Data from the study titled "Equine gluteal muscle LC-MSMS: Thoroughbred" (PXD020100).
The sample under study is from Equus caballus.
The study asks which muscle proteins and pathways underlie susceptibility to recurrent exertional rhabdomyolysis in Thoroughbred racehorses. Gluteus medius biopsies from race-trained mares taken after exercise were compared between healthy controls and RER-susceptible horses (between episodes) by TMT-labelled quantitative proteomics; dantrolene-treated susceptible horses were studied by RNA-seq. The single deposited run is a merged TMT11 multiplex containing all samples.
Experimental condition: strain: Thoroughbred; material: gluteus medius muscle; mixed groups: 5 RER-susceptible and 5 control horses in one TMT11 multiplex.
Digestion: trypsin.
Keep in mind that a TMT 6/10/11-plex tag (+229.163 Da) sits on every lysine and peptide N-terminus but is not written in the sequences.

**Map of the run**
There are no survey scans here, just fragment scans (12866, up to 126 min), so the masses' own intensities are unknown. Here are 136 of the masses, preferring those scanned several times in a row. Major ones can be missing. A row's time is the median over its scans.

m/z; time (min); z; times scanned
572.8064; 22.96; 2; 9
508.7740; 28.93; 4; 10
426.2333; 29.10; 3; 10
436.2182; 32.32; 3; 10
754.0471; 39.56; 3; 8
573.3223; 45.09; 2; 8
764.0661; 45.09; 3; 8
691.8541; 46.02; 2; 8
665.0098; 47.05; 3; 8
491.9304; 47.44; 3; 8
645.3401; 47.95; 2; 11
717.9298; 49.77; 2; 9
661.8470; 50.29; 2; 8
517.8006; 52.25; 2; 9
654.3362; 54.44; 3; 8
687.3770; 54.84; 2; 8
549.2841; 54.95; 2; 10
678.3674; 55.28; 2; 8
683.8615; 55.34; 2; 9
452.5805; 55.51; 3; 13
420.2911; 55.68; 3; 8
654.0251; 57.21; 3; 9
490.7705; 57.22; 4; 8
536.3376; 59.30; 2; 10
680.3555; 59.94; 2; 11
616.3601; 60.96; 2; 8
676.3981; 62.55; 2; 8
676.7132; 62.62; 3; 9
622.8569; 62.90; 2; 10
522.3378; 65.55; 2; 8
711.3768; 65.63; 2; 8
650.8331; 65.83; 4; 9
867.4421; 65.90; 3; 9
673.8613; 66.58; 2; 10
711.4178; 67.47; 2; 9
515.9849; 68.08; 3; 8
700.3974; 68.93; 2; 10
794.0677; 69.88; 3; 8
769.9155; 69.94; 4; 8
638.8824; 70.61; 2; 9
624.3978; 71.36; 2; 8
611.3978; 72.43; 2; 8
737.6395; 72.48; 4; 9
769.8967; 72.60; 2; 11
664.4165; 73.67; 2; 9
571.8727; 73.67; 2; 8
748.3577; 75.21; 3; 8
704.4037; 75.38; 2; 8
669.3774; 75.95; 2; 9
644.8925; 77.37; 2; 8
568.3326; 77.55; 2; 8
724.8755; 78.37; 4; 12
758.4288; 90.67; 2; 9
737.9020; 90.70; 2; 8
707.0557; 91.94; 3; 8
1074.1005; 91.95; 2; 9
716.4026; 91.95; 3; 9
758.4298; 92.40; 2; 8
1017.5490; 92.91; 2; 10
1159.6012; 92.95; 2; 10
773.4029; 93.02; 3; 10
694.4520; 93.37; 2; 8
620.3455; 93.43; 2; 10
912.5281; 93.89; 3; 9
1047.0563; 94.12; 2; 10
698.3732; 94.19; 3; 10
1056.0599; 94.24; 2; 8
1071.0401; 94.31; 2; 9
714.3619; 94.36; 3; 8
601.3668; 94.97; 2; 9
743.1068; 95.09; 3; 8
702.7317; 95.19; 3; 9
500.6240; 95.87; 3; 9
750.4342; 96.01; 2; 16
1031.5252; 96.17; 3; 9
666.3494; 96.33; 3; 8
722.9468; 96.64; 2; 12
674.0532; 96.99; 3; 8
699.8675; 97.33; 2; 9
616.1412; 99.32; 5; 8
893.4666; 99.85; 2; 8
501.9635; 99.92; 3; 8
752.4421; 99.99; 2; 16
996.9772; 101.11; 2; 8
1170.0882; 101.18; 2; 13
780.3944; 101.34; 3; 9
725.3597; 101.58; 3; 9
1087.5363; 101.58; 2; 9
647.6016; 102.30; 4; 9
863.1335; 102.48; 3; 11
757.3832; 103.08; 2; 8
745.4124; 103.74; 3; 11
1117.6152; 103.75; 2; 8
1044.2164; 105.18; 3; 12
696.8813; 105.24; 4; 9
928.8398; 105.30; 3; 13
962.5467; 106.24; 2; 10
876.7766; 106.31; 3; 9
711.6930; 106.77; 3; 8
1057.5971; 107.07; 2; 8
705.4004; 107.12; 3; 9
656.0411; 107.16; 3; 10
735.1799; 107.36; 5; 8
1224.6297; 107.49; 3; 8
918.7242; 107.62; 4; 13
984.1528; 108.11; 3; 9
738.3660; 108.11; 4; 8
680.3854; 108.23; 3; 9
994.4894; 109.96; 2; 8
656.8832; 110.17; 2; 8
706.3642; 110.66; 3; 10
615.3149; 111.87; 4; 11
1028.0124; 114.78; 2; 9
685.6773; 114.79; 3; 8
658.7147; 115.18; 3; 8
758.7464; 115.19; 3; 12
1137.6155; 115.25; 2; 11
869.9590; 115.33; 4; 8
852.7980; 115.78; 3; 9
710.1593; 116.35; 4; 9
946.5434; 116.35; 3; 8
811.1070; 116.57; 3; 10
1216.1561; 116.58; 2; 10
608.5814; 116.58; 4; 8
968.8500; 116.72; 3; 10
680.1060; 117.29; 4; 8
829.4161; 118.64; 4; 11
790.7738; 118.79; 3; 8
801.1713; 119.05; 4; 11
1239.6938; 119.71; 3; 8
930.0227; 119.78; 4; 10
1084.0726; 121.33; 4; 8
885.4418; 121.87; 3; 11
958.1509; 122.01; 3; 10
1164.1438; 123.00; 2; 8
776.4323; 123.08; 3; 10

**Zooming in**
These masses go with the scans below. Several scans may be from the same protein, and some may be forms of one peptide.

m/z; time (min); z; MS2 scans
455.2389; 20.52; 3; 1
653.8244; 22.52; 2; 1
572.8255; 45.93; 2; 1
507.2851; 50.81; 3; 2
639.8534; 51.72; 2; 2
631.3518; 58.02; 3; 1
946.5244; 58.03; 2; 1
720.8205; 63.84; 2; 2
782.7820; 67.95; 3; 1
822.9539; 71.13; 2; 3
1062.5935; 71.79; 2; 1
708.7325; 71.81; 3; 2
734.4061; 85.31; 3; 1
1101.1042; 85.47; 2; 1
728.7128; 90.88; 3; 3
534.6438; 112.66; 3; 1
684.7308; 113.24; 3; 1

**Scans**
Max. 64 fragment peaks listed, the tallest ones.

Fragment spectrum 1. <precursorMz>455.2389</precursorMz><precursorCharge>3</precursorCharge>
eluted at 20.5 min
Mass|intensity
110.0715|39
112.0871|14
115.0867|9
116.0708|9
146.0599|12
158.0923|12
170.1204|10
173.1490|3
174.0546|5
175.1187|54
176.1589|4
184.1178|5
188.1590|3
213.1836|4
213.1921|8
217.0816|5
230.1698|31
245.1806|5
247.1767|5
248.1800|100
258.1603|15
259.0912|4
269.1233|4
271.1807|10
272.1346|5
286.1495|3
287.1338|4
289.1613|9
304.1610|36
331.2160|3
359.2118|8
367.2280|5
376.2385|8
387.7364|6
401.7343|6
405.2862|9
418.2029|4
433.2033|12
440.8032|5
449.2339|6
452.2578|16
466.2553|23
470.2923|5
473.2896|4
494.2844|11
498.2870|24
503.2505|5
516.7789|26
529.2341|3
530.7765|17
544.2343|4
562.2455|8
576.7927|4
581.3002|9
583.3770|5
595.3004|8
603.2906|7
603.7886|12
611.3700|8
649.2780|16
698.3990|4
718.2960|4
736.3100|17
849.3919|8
Matched peaks: 175.12 y1; 304.16 y2; 433.20 y3; 562.25 y4; 649.28 y5; 736.31 y6; 849.39 y7; 503.25 y8^2; 359.21 b1; 258.16 b2^2; 401.73 b5^2; 466.26 b6^2; 530.78 b7^2; 595.30 b8^2; 158.09 y1-NH3; 286.15 y2-H2O; 287.13 y2-NH3; 544.23 y4-H2O; 718.30 y6-H2O; 498.29 b2-NH3; 611.37 b3-NH3; 698.40 b4-NH3; 331.22 a1; 449.23 p-H2O^3; 217.08 int(SE); 259.09 int(EE); 112.09 imm(R-NH3); 230.17 whole tag
Rank 1: ERISSEEER, probability 0.99

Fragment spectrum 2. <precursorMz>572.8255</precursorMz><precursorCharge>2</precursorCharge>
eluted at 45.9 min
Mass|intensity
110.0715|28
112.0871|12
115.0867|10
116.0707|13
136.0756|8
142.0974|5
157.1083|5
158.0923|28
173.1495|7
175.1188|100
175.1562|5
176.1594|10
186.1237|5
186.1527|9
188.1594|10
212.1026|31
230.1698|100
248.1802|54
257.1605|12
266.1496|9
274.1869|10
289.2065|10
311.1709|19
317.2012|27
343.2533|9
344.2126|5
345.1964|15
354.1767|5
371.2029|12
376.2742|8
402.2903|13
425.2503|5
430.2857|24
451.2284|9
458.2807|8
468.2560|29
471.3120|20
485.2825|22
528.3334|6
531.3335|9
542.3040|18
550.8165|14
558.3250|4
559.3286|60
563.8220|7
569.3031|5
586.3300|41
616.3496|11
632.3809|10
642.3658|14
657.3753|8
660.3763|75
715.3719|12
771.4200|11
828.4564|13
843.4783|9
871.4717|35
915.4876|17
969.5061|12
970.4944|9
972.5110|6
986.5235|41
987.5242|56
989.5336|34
Matched peaks: 175.12 y1; 274.19 y2; 485.28 y4; 586.33 y5; 715.37 y6; 828.46 y7; 317.20 b1; 430.29 b2; 559.33 b3; 660.38 b4; 871.47 b6; 157.11 y1-H2O; 158.09 y1-NH3; 257.16 y2-NH3; 371.20 y3-NH3; 468.26 y4-NH3; 569.30 y5-NH3; 642.37 b4-H2O; 289.21 a1; 402.29 a2; 531.33 a3; 632.38 a4; 843.48 a6; 563.82 p-H2O^2; 212.10 int(PN); 311.17 int(PNV); 112.09 imm(R-NH3); 230.17 whole tag
Rank 1: SIETPNVR, probability 0.99

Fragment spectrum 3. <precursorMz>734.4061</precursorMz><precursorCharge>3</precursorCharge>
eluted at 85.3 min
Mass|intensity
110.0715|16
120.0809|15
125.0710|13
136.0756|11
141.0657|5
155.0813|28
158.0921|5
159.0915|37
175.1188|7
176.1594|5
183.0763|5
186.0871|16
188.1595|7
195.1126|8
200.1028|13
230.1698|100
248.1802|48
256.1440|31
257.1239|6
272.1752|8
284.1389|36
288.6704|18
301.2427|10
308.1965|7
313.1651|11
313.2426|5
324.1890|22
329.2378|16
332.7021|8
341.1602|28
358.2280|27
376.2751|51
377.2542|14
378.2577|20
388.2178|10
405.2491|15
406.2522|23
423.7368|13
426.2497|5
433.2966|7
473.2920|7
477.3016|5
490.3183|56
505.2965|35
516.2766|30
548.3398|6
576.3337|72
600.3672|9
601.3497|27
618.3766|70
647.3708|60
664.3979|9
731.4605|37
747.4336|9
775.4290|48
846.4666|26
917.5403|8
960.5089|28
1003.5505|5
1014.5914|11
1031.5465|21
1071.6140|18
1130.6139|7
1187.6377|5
Matched peaks: 376.28 y1; 490.32 y2; 618.38 y3; 731.46 y4; 917.54 y5; 1014.59 y6; 1071.61 y7; 358.23 b1; 505.30 b2; 576.33 b3; 647.37 b4; 775.43 b5; 846.47 b6; 960.51 b7; 1031.55 b8; 1130.61 b9; 1187.64 b10; 473.29 y2-NH3; 600.37 y3-H2O; 601.35 y3-NH3; 477.30 a2; 548.34 a3; 747.43 a5; 1003.55 a8; 155.08 int(GP); 158.09 int(AN-CO); 186.09 int(AN); 200.10 int(AQ); 256.14 int(PW-CO); 257.12 int(ANA); 284.14 int(PW); 341.16 int(GPW); 120.08 imm(F); 159.09 imm(W); 230.17 whole tag
Rank 1: QFAAQANAVGPWIQNK, probability 0.99

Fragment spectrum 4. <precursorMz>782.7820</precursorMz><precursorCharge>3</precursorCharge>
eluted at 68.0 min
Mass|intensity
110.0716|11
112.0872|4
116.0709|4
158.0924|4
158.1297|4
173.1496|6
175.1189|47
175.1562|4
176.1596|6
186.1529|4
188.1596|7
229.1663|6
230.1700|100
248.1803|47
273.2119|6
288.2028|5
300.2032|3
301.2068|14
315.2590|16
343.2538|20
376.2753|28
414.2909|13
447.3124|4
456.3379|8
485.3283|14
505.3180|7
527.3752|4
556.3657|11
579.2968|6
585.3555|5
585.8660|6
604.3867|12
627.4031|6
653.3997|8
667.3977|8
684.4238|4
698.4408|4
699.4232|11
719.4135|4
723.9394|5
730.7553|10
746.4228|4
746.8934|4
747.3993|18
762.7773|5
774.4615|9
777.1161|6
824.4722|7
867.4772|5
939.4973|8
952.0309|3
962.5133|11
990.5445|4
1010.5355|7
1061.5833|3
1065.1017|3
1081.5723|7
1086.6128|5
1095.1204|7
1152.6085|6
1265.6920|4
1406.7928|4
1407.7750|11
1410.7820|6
Matched peaks: 175.12 y1; 824.47 y11^2; 343.25 b1; 456.34 b2; 527.38 b3; 699.42 b5; 585.87 b7^2; 667.40 b8^2; 723.94 b9^2; 774.46 b10^2; 952.03 b13^2; 158.09 y1-NH3; 315.26 a1; 777.12 p-NH3^3; 112.09 imm(R-NH3); 230.17 whole tag
Rank 1: ILAGDKNYITPEELRR, probability 0.99
Likely also present: ALAAAGYDVEK, charge 2, m/z 783.44; its peaks: 376.28 y1; 414.29 b2; 485.33 b3; 505.32 y2; 556.37 b4; 604.39 y3; 627.40 b5; 684.42 b6; 719.41 y4; 939.50 y6; 962.51 b8; 1010.54 y7; 1061.58 b9; 1081.57 y8; 1152.61 y9; 1265.69 y10

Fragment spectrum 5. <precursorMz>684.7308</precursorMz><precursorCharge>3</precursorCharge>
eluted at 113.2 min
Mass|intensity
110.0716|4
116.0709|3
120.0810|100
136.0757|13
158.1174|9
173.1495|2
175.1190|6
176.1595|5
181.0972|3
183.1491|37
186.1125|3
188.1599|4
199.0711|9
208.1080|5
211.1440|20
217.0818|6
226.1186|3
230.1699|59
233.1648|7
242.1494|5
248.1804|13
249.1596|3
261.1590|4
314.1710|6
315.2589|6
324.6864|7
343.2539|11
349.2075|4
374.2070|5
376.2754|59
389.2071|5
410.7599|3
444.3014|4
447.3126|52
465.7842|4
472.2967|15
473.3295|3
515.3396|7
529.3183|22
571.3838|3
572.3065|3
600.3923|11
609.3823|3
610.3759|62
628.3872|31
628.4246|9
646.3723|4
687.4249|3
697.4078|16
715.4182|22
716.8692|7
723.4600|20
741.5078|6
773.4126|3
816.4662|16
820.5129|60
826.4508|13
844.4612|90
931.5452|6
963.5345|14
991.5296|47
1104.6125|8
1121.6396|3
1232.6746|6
Matched peaks: 376.28 y1; 447.31 y2; 610.38 y3; 723.46 y4; 820.51 y5; 410.76 y5^2; 343.25 b1; 472.30 b2; 529.32 b3; 628.39 b4; 715.42 b5; 844.46 b6; 991.53 b7; 1104.61 b8; 1232.67 b9; 931.55 y6-NH3; 697.41 b5-H2O; 826.45 b6-H2O; 315.26 a1; 444.30 a2; 600.39 a4; 687.42 a5; 816.47 a6; 963.53 a7; 183.15 int(PL-CO); 199.07 int(SE-H2O); 211.14 int(PL); 217.08 int(SE); 226.12 int(QP); 233.16 int(FL-CO); 242.15 int(LQ); 261.16 int(FL); 374.21 int(PLY); 120.08 imm(F); 136.08 imm(Y); 230.17 whole tag
Rank 1: LEGVSEFLQPLYAK, probability 0.99

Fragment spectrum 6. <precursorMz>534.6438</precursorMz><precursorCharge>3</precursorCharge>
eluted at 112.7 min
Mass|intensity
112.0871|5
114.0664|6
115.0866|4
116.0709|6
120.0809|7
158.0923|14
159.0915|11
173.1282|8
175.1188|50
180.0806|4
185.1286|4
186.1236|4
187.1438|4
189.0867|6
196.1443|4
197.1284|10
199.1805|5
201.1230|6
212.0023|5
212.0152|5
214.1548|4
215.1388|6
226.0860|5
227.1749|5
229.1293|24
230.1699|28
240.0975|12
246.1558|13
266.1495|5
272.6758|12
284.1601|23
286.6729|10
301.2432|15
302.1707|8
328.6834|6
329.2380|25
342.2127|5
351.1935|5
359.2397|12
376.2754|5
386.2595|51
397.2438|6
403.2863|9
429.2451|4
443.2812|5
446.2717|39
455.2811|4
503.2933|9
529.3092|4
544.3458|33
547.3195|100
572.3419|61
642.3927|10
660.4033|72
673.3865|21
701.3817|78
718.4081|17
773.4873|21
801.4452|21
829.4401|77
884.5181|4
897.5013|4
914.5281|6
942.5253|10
Matched peaks: 175.12 y1; 246.16 y2; 359.24 y3; 446.27 y4; 547.32 y5; 660.40 y6; 773.49 y7; 329.24 b1; 386.26 b2; 572.34 b3; 701.38 b4; 829.44 b5; 942.53 b6; 158.09 y1-NH3; 229.13 y2-NH3; 342.21 y3-NH3; 429.25 y4-NH3; 529.31 y5-H2O; 642.39 y6-H2O; 884.52 y8-NH3; 301.24 a1; 544.35 a3; 673.39 a4; 801.45 a5; 914.53 a6; 173.13 int(SI-CO); 185.13 int(IA); 187.14 int(LT-CO); 189.09 int(TS); 197.13 int(LT-H2O); 199.18 int(LL-CO); 201.12 int(SI); 215.14 int(LT); 227.17 int(LL); 284.16 int(LTS-H2O); 302.17 int(LTS); 112.09 imm(R-NH3); 159.09 imm(W); 230.17 whole tag
Rank 1: VGWEQLLTSIAR, probability 0.99

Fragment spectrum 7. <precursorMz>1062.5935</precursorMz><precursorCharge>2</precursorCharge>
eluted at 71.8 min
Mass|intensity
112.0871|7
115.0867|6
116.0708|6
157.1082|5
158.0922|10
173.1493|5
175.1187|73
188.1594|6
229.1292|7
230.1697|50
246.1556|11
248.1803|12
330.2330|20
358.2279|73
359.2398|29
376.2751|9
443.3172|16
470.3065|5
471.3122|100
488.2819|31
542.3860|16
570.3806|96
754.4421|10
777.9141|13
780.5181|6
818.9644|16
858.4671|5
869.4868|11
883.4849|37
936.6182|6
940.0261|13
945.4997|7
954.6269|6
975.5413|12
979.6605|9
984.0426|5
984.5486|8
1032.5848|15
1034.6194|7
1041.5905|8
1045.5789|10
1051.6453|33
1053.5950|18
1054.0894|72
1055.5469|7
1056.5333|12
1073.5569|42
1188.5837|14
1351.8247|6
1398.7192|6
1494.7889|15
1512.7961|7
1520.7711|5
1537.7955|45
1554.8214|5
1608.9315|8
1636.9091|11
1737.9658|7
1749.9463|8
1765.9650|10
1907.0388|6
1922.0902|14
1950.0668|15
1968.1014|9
Matched peaks: 175.12 y1; 246.16 y2; 359.24 y3; 488.28 y4; 858.47 y7; 945.50 y8; 1073.56 y9; 1188.58 y10; 1554.82 y13; 777.91 y13^2; 358.23 b1; 471.31 b2; 570.38 b3; 780.52 b5; 936.62 b6; 1051.65 b7; 754.44 b11^2; 1636.91 b12; 818.96 b12^2; 1765.97 b13; 883.48 b13^2; 940.03 b14^2; 1950.07 b15; 975.54 b15^2; 157.11 y1-H2O; 158.09 y1-NH3; 229.13 y2-NH3; 1055.55 y9-H2O; 1056.53 y9-NH3; 1537.80 y13-NH3; 1749.95 y15-NH3; 1034.62 b7-NH3; 330.23 a1; 443.32 a2; 542.39 a3; 1608.93 a12; 1737.97 a13; 1922.09 a15; 1053.60 p-H2O^2; 1054.09 p-NH3^2; 112.09 imm(R-NH3); 230.17 whole tag
Rank 1: QLVPIRDQSLQEELAR, probability 0.99

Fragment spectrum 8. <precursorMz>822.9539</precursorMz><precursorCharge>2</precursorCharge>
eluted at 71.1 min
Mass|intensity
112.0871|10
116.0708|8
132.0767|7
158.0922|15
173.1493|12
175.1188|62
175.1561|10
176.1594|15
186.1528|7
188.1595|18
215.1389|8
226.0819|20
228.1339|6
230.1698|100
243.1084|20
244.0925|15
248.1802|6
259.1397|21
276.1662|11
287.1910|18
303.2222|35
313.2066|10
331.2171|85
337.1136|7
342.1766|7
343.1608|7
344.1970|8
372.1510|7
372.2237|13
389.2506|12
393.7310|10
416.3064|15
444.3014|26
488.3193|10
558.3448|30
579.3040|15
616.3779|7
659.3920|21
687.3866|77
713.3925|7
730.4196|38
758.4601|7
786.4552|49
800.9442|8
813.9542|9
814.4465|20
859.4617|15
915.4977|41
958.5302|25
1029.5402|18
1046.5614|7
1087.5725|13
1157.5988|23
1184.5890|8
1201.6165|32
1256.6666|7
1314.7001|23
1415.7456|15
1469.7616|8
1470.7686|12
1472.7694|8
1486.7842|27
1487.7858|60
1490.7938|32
Matched peaks: 175.12 y1; 276.17 y2; 389.25 y3; 488.32 y4; 616.38 y5; 730.42 y6; 859.46 y7; 958.53 y8; 1087.57 y9; 1201.62 y10; 1314.70 y11; 331.22 b1; 444.30 b2; 558.34 b3; 687.39 b4; 786.46 b5; 915.50 b6; 1029.54 b7; 1157.60 b8; 1256.67 b9; 158.09 y1-NH3; 259.14 y2-NH3; 372.22 y3-NH3; 713.39 y6-NH3; 1184.59 y10-NH3; 303.22 a1; 416.31 a2; 659.39 a4; 758.46 a5; 813.95 p-H2O^2; 814.45 p-NH3^2; 215.14 int(LT); 226.08 int(NE-H2O); 228.13 int(IN); 243.11 int(NQ); 244.09 int(NE); 342.18 int(NQV); 343.16 int(NEV); 372.15 int(ENQ); 112.09 imm(R-NH3); 230.17 whole tag
Rank 1: TINEVENQVLTR, probability 0.99

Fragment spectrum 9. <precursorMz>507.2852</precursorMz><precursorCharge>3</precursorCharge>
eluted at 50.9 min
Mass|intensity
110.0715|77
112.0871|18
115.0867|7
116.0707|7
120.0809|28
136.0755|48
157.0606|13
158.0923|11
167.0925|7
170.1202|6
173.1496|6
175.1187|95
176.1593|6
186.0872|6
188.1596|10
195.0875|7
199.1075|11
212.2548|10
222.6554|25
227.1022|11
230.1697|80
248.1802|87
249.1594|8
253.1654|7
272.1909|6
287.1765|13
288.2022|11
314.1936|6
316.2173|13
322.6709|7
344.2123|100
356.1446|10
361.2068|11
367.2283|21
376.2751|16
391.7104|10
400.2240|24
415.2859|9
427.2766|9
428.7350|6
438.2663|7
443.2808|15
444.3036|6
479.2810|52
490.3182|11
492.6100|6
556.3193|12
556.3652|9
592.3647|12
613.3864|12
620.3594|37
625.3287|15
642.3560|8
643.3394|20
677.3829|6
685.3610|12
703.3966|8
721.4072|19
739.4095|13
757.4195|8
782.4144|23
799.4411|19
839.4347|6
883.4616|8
Matched peaks: 175.12 y1; 444.30 y3; 222.66 y3^2; 287.18 y4^2; 799.44 y6; 400.22 y6^2; 344.21 b1; 620.36 b3; 721.41 b4; 158.09 y1-NH3; 314.19 y2-NH3; 427.28 y3-NH3; 556.32 y4-NH3; 685.36 y5-NH3; 782.41 y6-NH3; 391.71 y6-NH3^2; 883.46 y7-NH3; 703.40 b4-H2O; 316.22 a1; 479.28 a2; 592.36 a3; 199.11 int(TP); 227.10 int(PE); 356.14 int(PEE); 625.33 int(PEELR); 112.09 imm(R-NH3); 136.08 imm(Y); 230.17 whole tag
Rank 1: NYITPEELRR, probability 0.99

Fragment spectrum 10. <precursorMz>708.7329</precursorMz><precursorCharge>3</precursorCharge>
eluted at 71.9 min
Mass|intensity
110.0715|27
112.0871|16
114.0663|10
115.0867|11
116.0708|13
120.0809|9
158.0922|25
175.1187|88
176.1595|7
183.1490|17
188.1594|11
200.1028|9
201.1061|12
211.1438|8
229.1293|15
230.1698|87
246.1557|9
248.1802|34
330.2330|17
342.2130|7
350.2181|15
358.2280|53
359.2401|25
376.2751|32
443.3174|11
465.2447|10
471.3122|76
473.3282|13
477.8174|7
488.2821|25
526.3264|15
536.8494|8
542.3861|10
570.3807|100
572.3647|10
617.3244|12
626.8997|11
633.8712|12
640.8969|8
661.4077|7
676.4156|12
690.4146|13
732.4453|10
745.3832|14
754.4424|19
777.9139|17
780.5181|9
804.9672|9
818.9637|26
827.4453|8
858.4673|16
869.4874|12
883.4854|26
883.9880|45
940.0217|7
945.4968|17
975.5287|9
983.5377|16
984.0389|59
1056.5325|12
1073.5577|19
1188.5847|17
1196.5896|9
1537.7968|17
Same neutral mass as scan 7, in a different charge state and at about the same time. Shared peaks include scan 7's y2, y3, y4, y7, y8, y9, y10 and y13^2.
Matched peaks: 175.12 y1; 246.16 y2; 359.24 y3; 488.28 y4; 617.32 y5; 745.38 y6; 858.47 y7; 945.50 y8; 1073.56 y9; 1188.58 y10; 777.91 y13^2; 827.45 y14^2; 883.99 y15^2; 358.23 b1; 471.31 b2; 570.38 b3; 780.52 b5; 526.33 b7^2; 633.87 b9^2; 690.41 b10^2; 754.44 b11^2; 818.96 b12^2; 883.49 b13^2; 940.02 b14^2; 158.09 y1-NH3; 229.13 y2-NH3; 342.21 y3-NH3; 1056.53 y9-NH3; 1537.80 y13-NH3; 330.23 a1; 443.32 a2; 542.39 a3; 183.15 int(PI-CO); 211.14 int(PI); 112.09 imm(R-NH3); 230.17 whole tag
Rank 1: QLVPIRDQSLQEELAR, probability 0.99

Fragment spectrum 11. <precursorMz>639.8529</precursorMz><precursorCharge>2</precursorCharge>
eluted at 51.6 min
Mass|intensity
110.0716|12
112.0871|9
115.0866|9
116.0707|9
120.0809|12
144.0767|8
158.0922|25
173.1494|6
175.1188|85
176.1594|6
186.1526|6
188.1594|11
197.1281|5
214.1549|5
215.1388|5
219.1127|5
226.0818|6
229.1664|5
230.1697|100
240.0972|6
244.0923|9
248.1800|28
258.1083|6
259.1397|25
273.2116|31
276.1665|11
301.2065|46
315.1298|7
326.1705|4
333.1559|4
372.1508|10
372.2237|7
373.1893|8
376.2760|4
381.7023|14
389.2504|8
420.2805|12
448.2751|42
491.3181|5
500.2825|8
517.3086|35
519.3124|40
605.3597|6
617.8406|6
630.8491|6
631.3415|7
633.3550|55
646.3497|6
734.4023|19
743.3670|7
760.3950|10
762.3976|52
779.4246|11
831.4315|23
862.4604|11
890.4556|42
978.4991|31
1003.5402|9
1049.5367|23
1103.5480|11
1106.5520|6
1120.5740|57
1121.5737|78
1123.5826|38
Matched peaks: 175.12 y1; 276.17 y2; 389.25 y3; 517.31 y4; 646.35 y5; 760.40 y6; 831.43 y7; 978.50 y8; 301.21 b1; 448.28 b2; 519.31 b3; 633.36 b4; 762.40 b5; 890.46 b6; 1003.54 b7; 158.09 y1-NH3; 259.14 y2-NH3; 372.22 y3-NH3; 500.28 y4-NH3; 743.37 y6-NH3; 273.21 a1; 420.28 a2; 491.32 a3; 605.36 a4; 734.40 a5; 862.46 a6; 630.85 p-H2O^2; 631.34 p-NH3^2; 197.13 int(LT-H2O); 215.14 int(LT); 219.11 int(FA); 226.08 int(NE-H2O); 240.10 int(EQ-H2O); 244.09 int(NE); 258.11 int(EQ); 315.13 int(ANE); 333.16 int(FAN); 372.15 int(NEQ); 112.09 imm(R-NH3); 120.08 imm(F); 230.17 whole tag
Rank 1: AFANEQLTR, probability 0.99

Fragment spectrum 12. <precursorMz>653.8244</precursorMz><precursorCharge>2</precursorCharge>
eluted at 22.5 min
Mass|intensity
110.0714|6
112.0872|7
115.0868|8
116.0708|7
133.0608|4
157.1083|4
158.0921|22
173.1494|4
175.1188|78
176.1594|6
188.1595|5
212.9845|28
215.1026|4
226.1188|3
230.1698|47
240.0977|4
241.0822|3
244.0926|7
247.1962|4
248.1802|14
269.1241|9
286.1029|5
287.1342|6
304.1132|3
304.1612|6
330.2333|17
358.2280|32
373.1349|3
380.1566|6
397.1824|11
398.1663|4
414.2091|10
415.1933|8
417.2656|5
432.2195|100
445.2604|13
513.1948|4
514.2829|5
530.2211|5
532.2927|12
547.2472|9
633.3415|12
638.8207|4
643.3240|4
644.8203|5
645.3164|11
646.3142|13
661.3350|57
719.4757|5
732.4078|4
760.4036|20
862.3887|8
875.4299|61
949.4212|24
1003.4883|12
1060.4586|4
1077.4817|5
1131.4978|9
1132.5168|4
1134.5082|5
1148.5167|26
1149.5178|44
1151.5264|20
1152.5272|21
Matched peaks: 175.12 y1; 304.16 y2; 432.22 y3; 547.25 y4; 646.31 y5; 862.39 y7; 949.42 y8; 358.23 b1; 445.26 b2; 532.29 b3; 661.34 b4; 760.40 b5; 875.43 b6; 1003.49 b7; 157.11 y1-H2O; 158.09 y1-NH3; 287.13 y2-NH3; 414.21 y3-H2O; 415.19 y3-NH3; 530.22 y4-NH3; 514.28 b3-H2O; 643.32 b4-H2O; 330.23 a1; 417.27 a2; 633.34 a4; 732.41 a5; 644.82 p-H2O^2; 645.32 p-NH3^2; 215.10 int(VD); 244.09 int(DQ); 286.10 int(SSE-H2O); 304.11 int(SSE); 373.13 int(DQE); 112.09 imm(R-NH3); 230.17 whole tag
Rank 1: QSSEVDQER, probability 0.99

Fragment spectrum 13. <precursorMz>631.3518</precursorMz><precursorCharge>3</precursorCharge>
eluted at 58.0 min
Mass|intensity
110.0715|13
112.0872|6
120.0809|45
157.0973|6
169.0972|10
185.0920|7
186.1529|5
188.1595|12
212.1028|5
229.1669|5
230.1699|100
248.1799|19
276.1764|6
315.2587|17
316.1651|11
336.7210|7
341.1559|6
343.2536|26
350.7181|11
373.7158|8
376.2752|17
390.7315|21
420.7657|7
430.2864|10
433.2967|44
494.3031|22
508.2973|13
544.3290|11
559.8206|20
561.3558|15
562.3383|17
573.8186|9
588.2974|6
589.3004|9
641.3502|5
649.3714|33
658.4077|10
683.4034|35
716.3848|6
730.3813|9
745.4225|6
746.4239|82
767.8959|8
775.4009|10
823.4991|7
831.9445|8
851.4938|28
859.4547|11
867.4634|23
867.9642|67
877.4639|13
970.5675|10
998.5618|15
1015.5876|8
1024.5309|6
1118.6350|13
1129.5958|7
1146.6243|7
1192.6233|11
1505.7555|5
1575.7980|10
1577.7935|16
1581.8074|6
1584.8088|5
Matched peaks: 376.28 y1; 433.30 y2; 562.34 y3; 649.37 y4; 746.42 y5; 373.72 y5^2; 877.46 y6; 1024.53 y7; 1192.62 y9; 775.40 y12^2; 343.25 b1; 430.29 b2; 544.33 b3; 350.72 b4^2; 1015.59 b7; 508.30 b7^2; 1146.62 b8; 573.82 b8^2; 730.38 b11^2; 859.45 y6-H2O; 588.30 y9-NH3^2; 683.40 b4-NH3; 390.73 b5-NH3^2; 851.49 b6-NH3; 998.56 b7-NH3; 1129.60 b8-NH3; 315.26 a1; 1118.64 a8; 157.10 int(PS-CO); 169.10 int(PA); 185.09 int(PS); 316.17 int(PAF); 112.09 imm(R-NH3); 120.08 imm(F); 230.17 whole tag
Rank 1: ISNRPAFMPSEGK, probability 0.80; alternatively LSNRPAFMPSEGK, probability 0.15

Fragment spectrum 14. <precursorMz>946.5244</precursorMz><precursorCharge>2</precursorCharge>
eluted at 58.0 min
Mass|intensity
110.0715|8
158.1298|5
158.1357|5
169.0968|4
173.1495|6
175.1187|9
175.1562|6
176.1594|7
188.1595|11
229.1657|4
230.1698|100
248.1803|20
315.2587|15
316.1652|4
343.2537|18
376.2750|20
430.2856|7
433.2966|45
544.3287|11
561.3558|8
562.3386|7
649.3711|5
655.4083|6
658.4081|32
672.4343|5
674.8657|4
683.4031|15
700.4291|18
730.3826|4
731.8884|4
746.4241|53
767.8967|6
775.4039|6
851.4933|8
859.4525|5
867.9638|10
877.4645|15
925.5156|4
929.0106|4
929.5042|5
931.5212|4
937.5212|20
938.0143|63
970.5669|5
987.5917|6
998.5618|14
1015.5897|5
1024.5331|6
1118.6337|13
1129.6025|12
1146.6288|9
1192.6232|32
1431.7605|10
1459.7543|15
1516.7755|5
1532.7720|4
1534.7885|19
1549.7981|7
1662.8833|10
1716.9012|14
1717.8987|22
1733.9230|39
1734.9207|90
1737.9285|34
Matched peaks: 376.28 y1; 433.30 y2; 562.34 y3; 649.37 y4; 746.42 y5; 877.46 y6; 1024.53 y7; 1192.62 y9; 674.87 y10^2; 731.89 y11^2; 1549.80 y12; 775.40 y12^2; 343.25 b1; 430.29 b2; 544.33 b3; 700.43 b4; 1015.59 b7; 1146.63 b8; 1459.75 b11; 730.38 b11^2; 1516.78 b12; 859.45 y6-H2O; 1532.77 y12-NH3; 683.40 b4-NH3; 851.49 b6-NH3; 998.56 b7-NH3; 1129.60 b8-NH3; 315.26 a1; 672.43 a4; 987.59 a7; 1118.63 a8; 1431.76 a11; 937.52 p-H2O^2; 938.01 p-NH3^2; 169.10 int(PA); 316.17 int(PAF); 230.17 whole tag
Rank 1: ISNRPAFMPSEGK, probability 0.80; alternatively LSNRPAFMPSEGK, probability 0.15

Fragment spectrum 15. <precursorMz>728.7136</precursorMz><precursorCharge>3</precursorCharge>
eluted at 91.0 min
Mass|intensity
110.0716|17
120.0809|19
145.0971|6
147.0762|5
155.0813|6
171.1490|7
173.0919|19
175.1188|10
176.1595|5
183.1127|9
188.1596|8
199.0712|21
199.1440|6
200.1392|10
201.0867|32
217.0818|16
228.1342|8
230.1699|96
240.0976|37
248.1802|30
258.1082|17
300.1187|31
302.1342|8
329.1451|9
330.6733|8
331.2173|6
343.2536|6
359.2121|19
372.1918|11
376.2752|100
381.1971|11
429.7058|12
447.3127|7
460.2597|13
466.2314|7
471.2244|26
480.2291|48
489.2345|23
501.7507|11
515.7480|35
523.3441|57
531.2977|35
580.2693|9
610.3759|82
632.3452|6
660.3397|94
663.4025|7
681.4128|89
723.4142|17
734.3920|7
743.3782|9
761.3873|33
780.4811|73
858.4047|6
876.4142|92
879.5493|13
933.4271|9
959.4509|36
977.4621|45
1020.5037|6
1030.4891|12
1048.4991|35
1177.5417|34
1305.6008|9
Matched peaks: 376.28 y1; 523.34 y2; 610.38 y3; 681.41 y4; 780.48 y5; 879.55 y6; 359.21 b1; 460.26 b2; 531.30 b3; 660.34 b4; 761.39 b5; 876.41 b6; 977.46 b7; 1048.50 b8; 1177.54 b9; 1305.60 b10; 663.40 y4-H2O; 743.38 b5-H2O; 858.40 b6-H2O; 959.45 b7-H2O; 1030.49 b8-H2O; 331.22 a1; 632.35 a4; 1020.50 a8; 145.10 int(TA-CO); 155.08 int(TA-H2O); 171.15 int(VV-CO); 173.09 int(TA); 199.07 int(TD-H2O); 199.14 int(VV); 200.14 int(QV-CO); 201.09 int(AE); 217.08 int(TD); 228.13 int(QV); 240.10 int(EQ-H2O); 258.11 int(EQ); 302.13 int(TAE); 329.15 int(AEQ); 120.08 imm(F); 230.17 whole tag
Rank 1: ETAETDTAEQVVASFK, probability 0.99

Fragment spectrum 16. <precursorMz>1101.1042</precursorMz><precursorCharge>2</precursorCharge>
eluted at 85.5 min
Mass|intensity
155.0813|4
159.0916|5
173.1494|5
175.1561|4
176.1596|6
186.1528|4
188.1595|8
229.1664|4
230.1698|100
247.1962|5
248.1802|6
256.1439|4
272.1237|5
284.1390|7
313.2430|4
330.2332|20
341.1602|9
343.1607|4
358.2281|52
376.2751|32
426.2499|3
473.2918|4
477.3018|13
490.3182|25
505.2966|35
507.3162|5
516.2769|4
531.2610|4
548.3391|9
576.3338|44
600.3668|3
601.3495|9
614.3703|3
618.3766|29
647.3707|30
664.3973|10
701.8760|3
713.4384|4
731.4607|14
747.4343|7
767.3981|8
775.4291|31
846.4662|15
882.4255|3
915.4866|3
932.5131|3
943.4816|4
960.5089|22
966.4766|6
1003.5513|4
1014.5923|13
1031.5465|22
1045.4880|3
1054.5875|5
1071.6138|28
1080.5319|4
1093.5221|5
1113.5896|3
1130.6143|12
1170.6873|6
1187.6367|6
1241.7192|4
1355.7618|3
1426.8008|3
Same neutral mass as scan 3, in a different charge state and at about the same time. The peaks in common include scan 3's b9, b10, y1, y2, y3, y4, y6 and y7.
Matched peaks: 376.28 y1; 490.32 y2; 618.38 y3; 731.46 y4; 1014.59 y6; 1071.61 y7; 1170.69 y8; 1241.72 y9; 1355.76 y10; 1426.80 y11; 358.23 b1; 505.30 b2; 576.33 b3; 647.37 b4; 775.43 b5; 846.47 b6; 960.51 b7; 1031.55 b8; 1130.61 b9; 1187.64 b10; 473.29 y2-NH3; 600.37 y3-H2O; 601.35 y3-NH3; 1054.59 y7-NH3; 943.48 b7-NH3; 1113.59 b9-NH3; 330.23 a1; 477.30 a2; 548.34 a3; 747.43 a5; 932.51 a7; 1003.55 a8; 155.08 int(GP); 256.14 int(PW-CO); 284.14 int(PW); 341.16 int(GPW); 159.09 imm(W); 230.17 whole tag
Rank 1: QFAAQANAVGPWIQNK, probability 0.99

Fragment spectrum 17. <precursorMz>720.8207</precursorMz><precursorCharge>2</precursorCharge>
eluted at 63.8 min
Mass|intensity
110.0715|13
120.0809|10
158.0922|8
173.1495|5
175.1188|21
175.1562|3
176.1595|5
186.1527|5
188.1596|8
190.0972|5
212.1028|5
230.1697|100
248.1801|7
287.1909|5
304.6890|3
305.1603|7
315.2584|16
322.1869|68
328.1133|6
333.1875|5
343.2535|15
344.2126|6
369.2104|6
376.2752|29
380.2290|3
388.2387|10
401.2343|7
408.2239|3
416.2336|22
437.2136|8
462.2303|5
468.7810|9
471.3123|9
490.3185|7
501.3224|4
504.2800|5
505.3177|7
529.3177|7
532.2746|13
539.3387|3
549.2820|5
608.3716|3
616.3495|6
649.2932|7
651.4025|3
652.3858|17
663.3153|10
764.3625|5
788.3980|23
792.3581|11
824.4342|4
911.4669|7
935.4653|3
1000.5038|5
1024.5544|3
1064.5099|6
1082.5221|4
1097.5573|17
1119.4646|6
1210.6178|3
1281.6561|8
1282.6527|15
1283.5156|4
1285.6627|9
Matched peaks: 175.12 y1; 322.19 y2; 437.21 y3; 649.29 y5; 344.21 b1; 401.23 b2; 532.27 b3; 663.32 b4; 792.36 b5; 1119.46 b8; 158.09 y1-NH3; 305.16 y2-NH3; 504.28 a3; 764.36 a5; 328.11 int(PDD); 120.08 imm(F); 230.17 whole tag
Rank 1: NGMMEPDDFR, probability 0.99
Likely also present: LPPNVVEESAR, charge 2, m/z 720.40; its peaks: 333.19 y3; 462.23 y4; 651.40 b4; 1000.50 y9; 1097.56 y10

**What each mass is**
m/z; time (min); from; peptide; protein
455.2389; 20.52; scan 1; ERISSEEER; CHCHD3
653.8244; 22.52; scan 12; QSSEVDQER; CHCHD3
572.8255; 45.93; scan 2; SIETPNVR; SGCD
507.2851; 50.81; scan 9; NYITPEELRR; ACTN3
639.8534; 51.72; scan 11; AFANEQLTR; CHCHD3
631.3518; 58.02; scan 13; ISNRPAFMPSEGK (I or L uncertain); ACTN2
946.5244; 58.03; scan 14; ISNRPAFMPSEGK (I or L uncertain); ACTN2
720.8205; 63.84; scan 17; NGMMEPDDFR; ACTN3
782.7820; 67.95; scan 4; ILAGDKNYITPEELRR; ACTN3
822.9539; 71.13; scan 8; TINEVENQVLTR; ACTN3
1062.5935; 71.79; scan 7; QLVPIRDQSLQEELAR; ACTN2
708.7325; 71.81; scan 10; QLVPIRDQSLQEELAR; ACTN2
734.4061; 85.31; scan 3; QFAAQANAVGPWIQNK; ACTN2
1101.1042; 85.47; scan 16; QFAAQANAVGPWIQNK; ACTN2
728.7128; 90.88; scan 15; ETAETDTAEQVVASFK; ACTN3
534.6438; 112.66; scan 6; VGWEQLLTSIAR; ACTN3
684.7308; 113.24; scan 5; LEGVSEFLQPLYAK; SGCD

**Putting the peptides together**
- Scans 1, 11 and 12: 3 peptides of Coiled-coil-helix-coiled-coil-helix domain containing 3 (CHCHD3, A0A3Q2IFZ3). These scans cover residues 87-104 and 109-117 of its 313 residues.
- Scans 2 and 5: 2 peptides of Sarcoglycan delta (SGCD, A0A9L0R0W5). These scans cover residues 174-187 and 272-279 of its 385 residues.
- Scans 3, 7, 10, 13, 14 and 16: 3 peptides of F-actin cross-linking protein (ACTN2, F6R1M6). These scans cover residues 354-366, 616-631 and 641-656 of its 894 residues.
- Scans 4, 6, 8, 9, 15 and 17: 6 peptides of Actinin alpha 3 (ACTN3, E7D103). These scans cover residues 730-753, 778-787 and 829-860 of its 902 residues.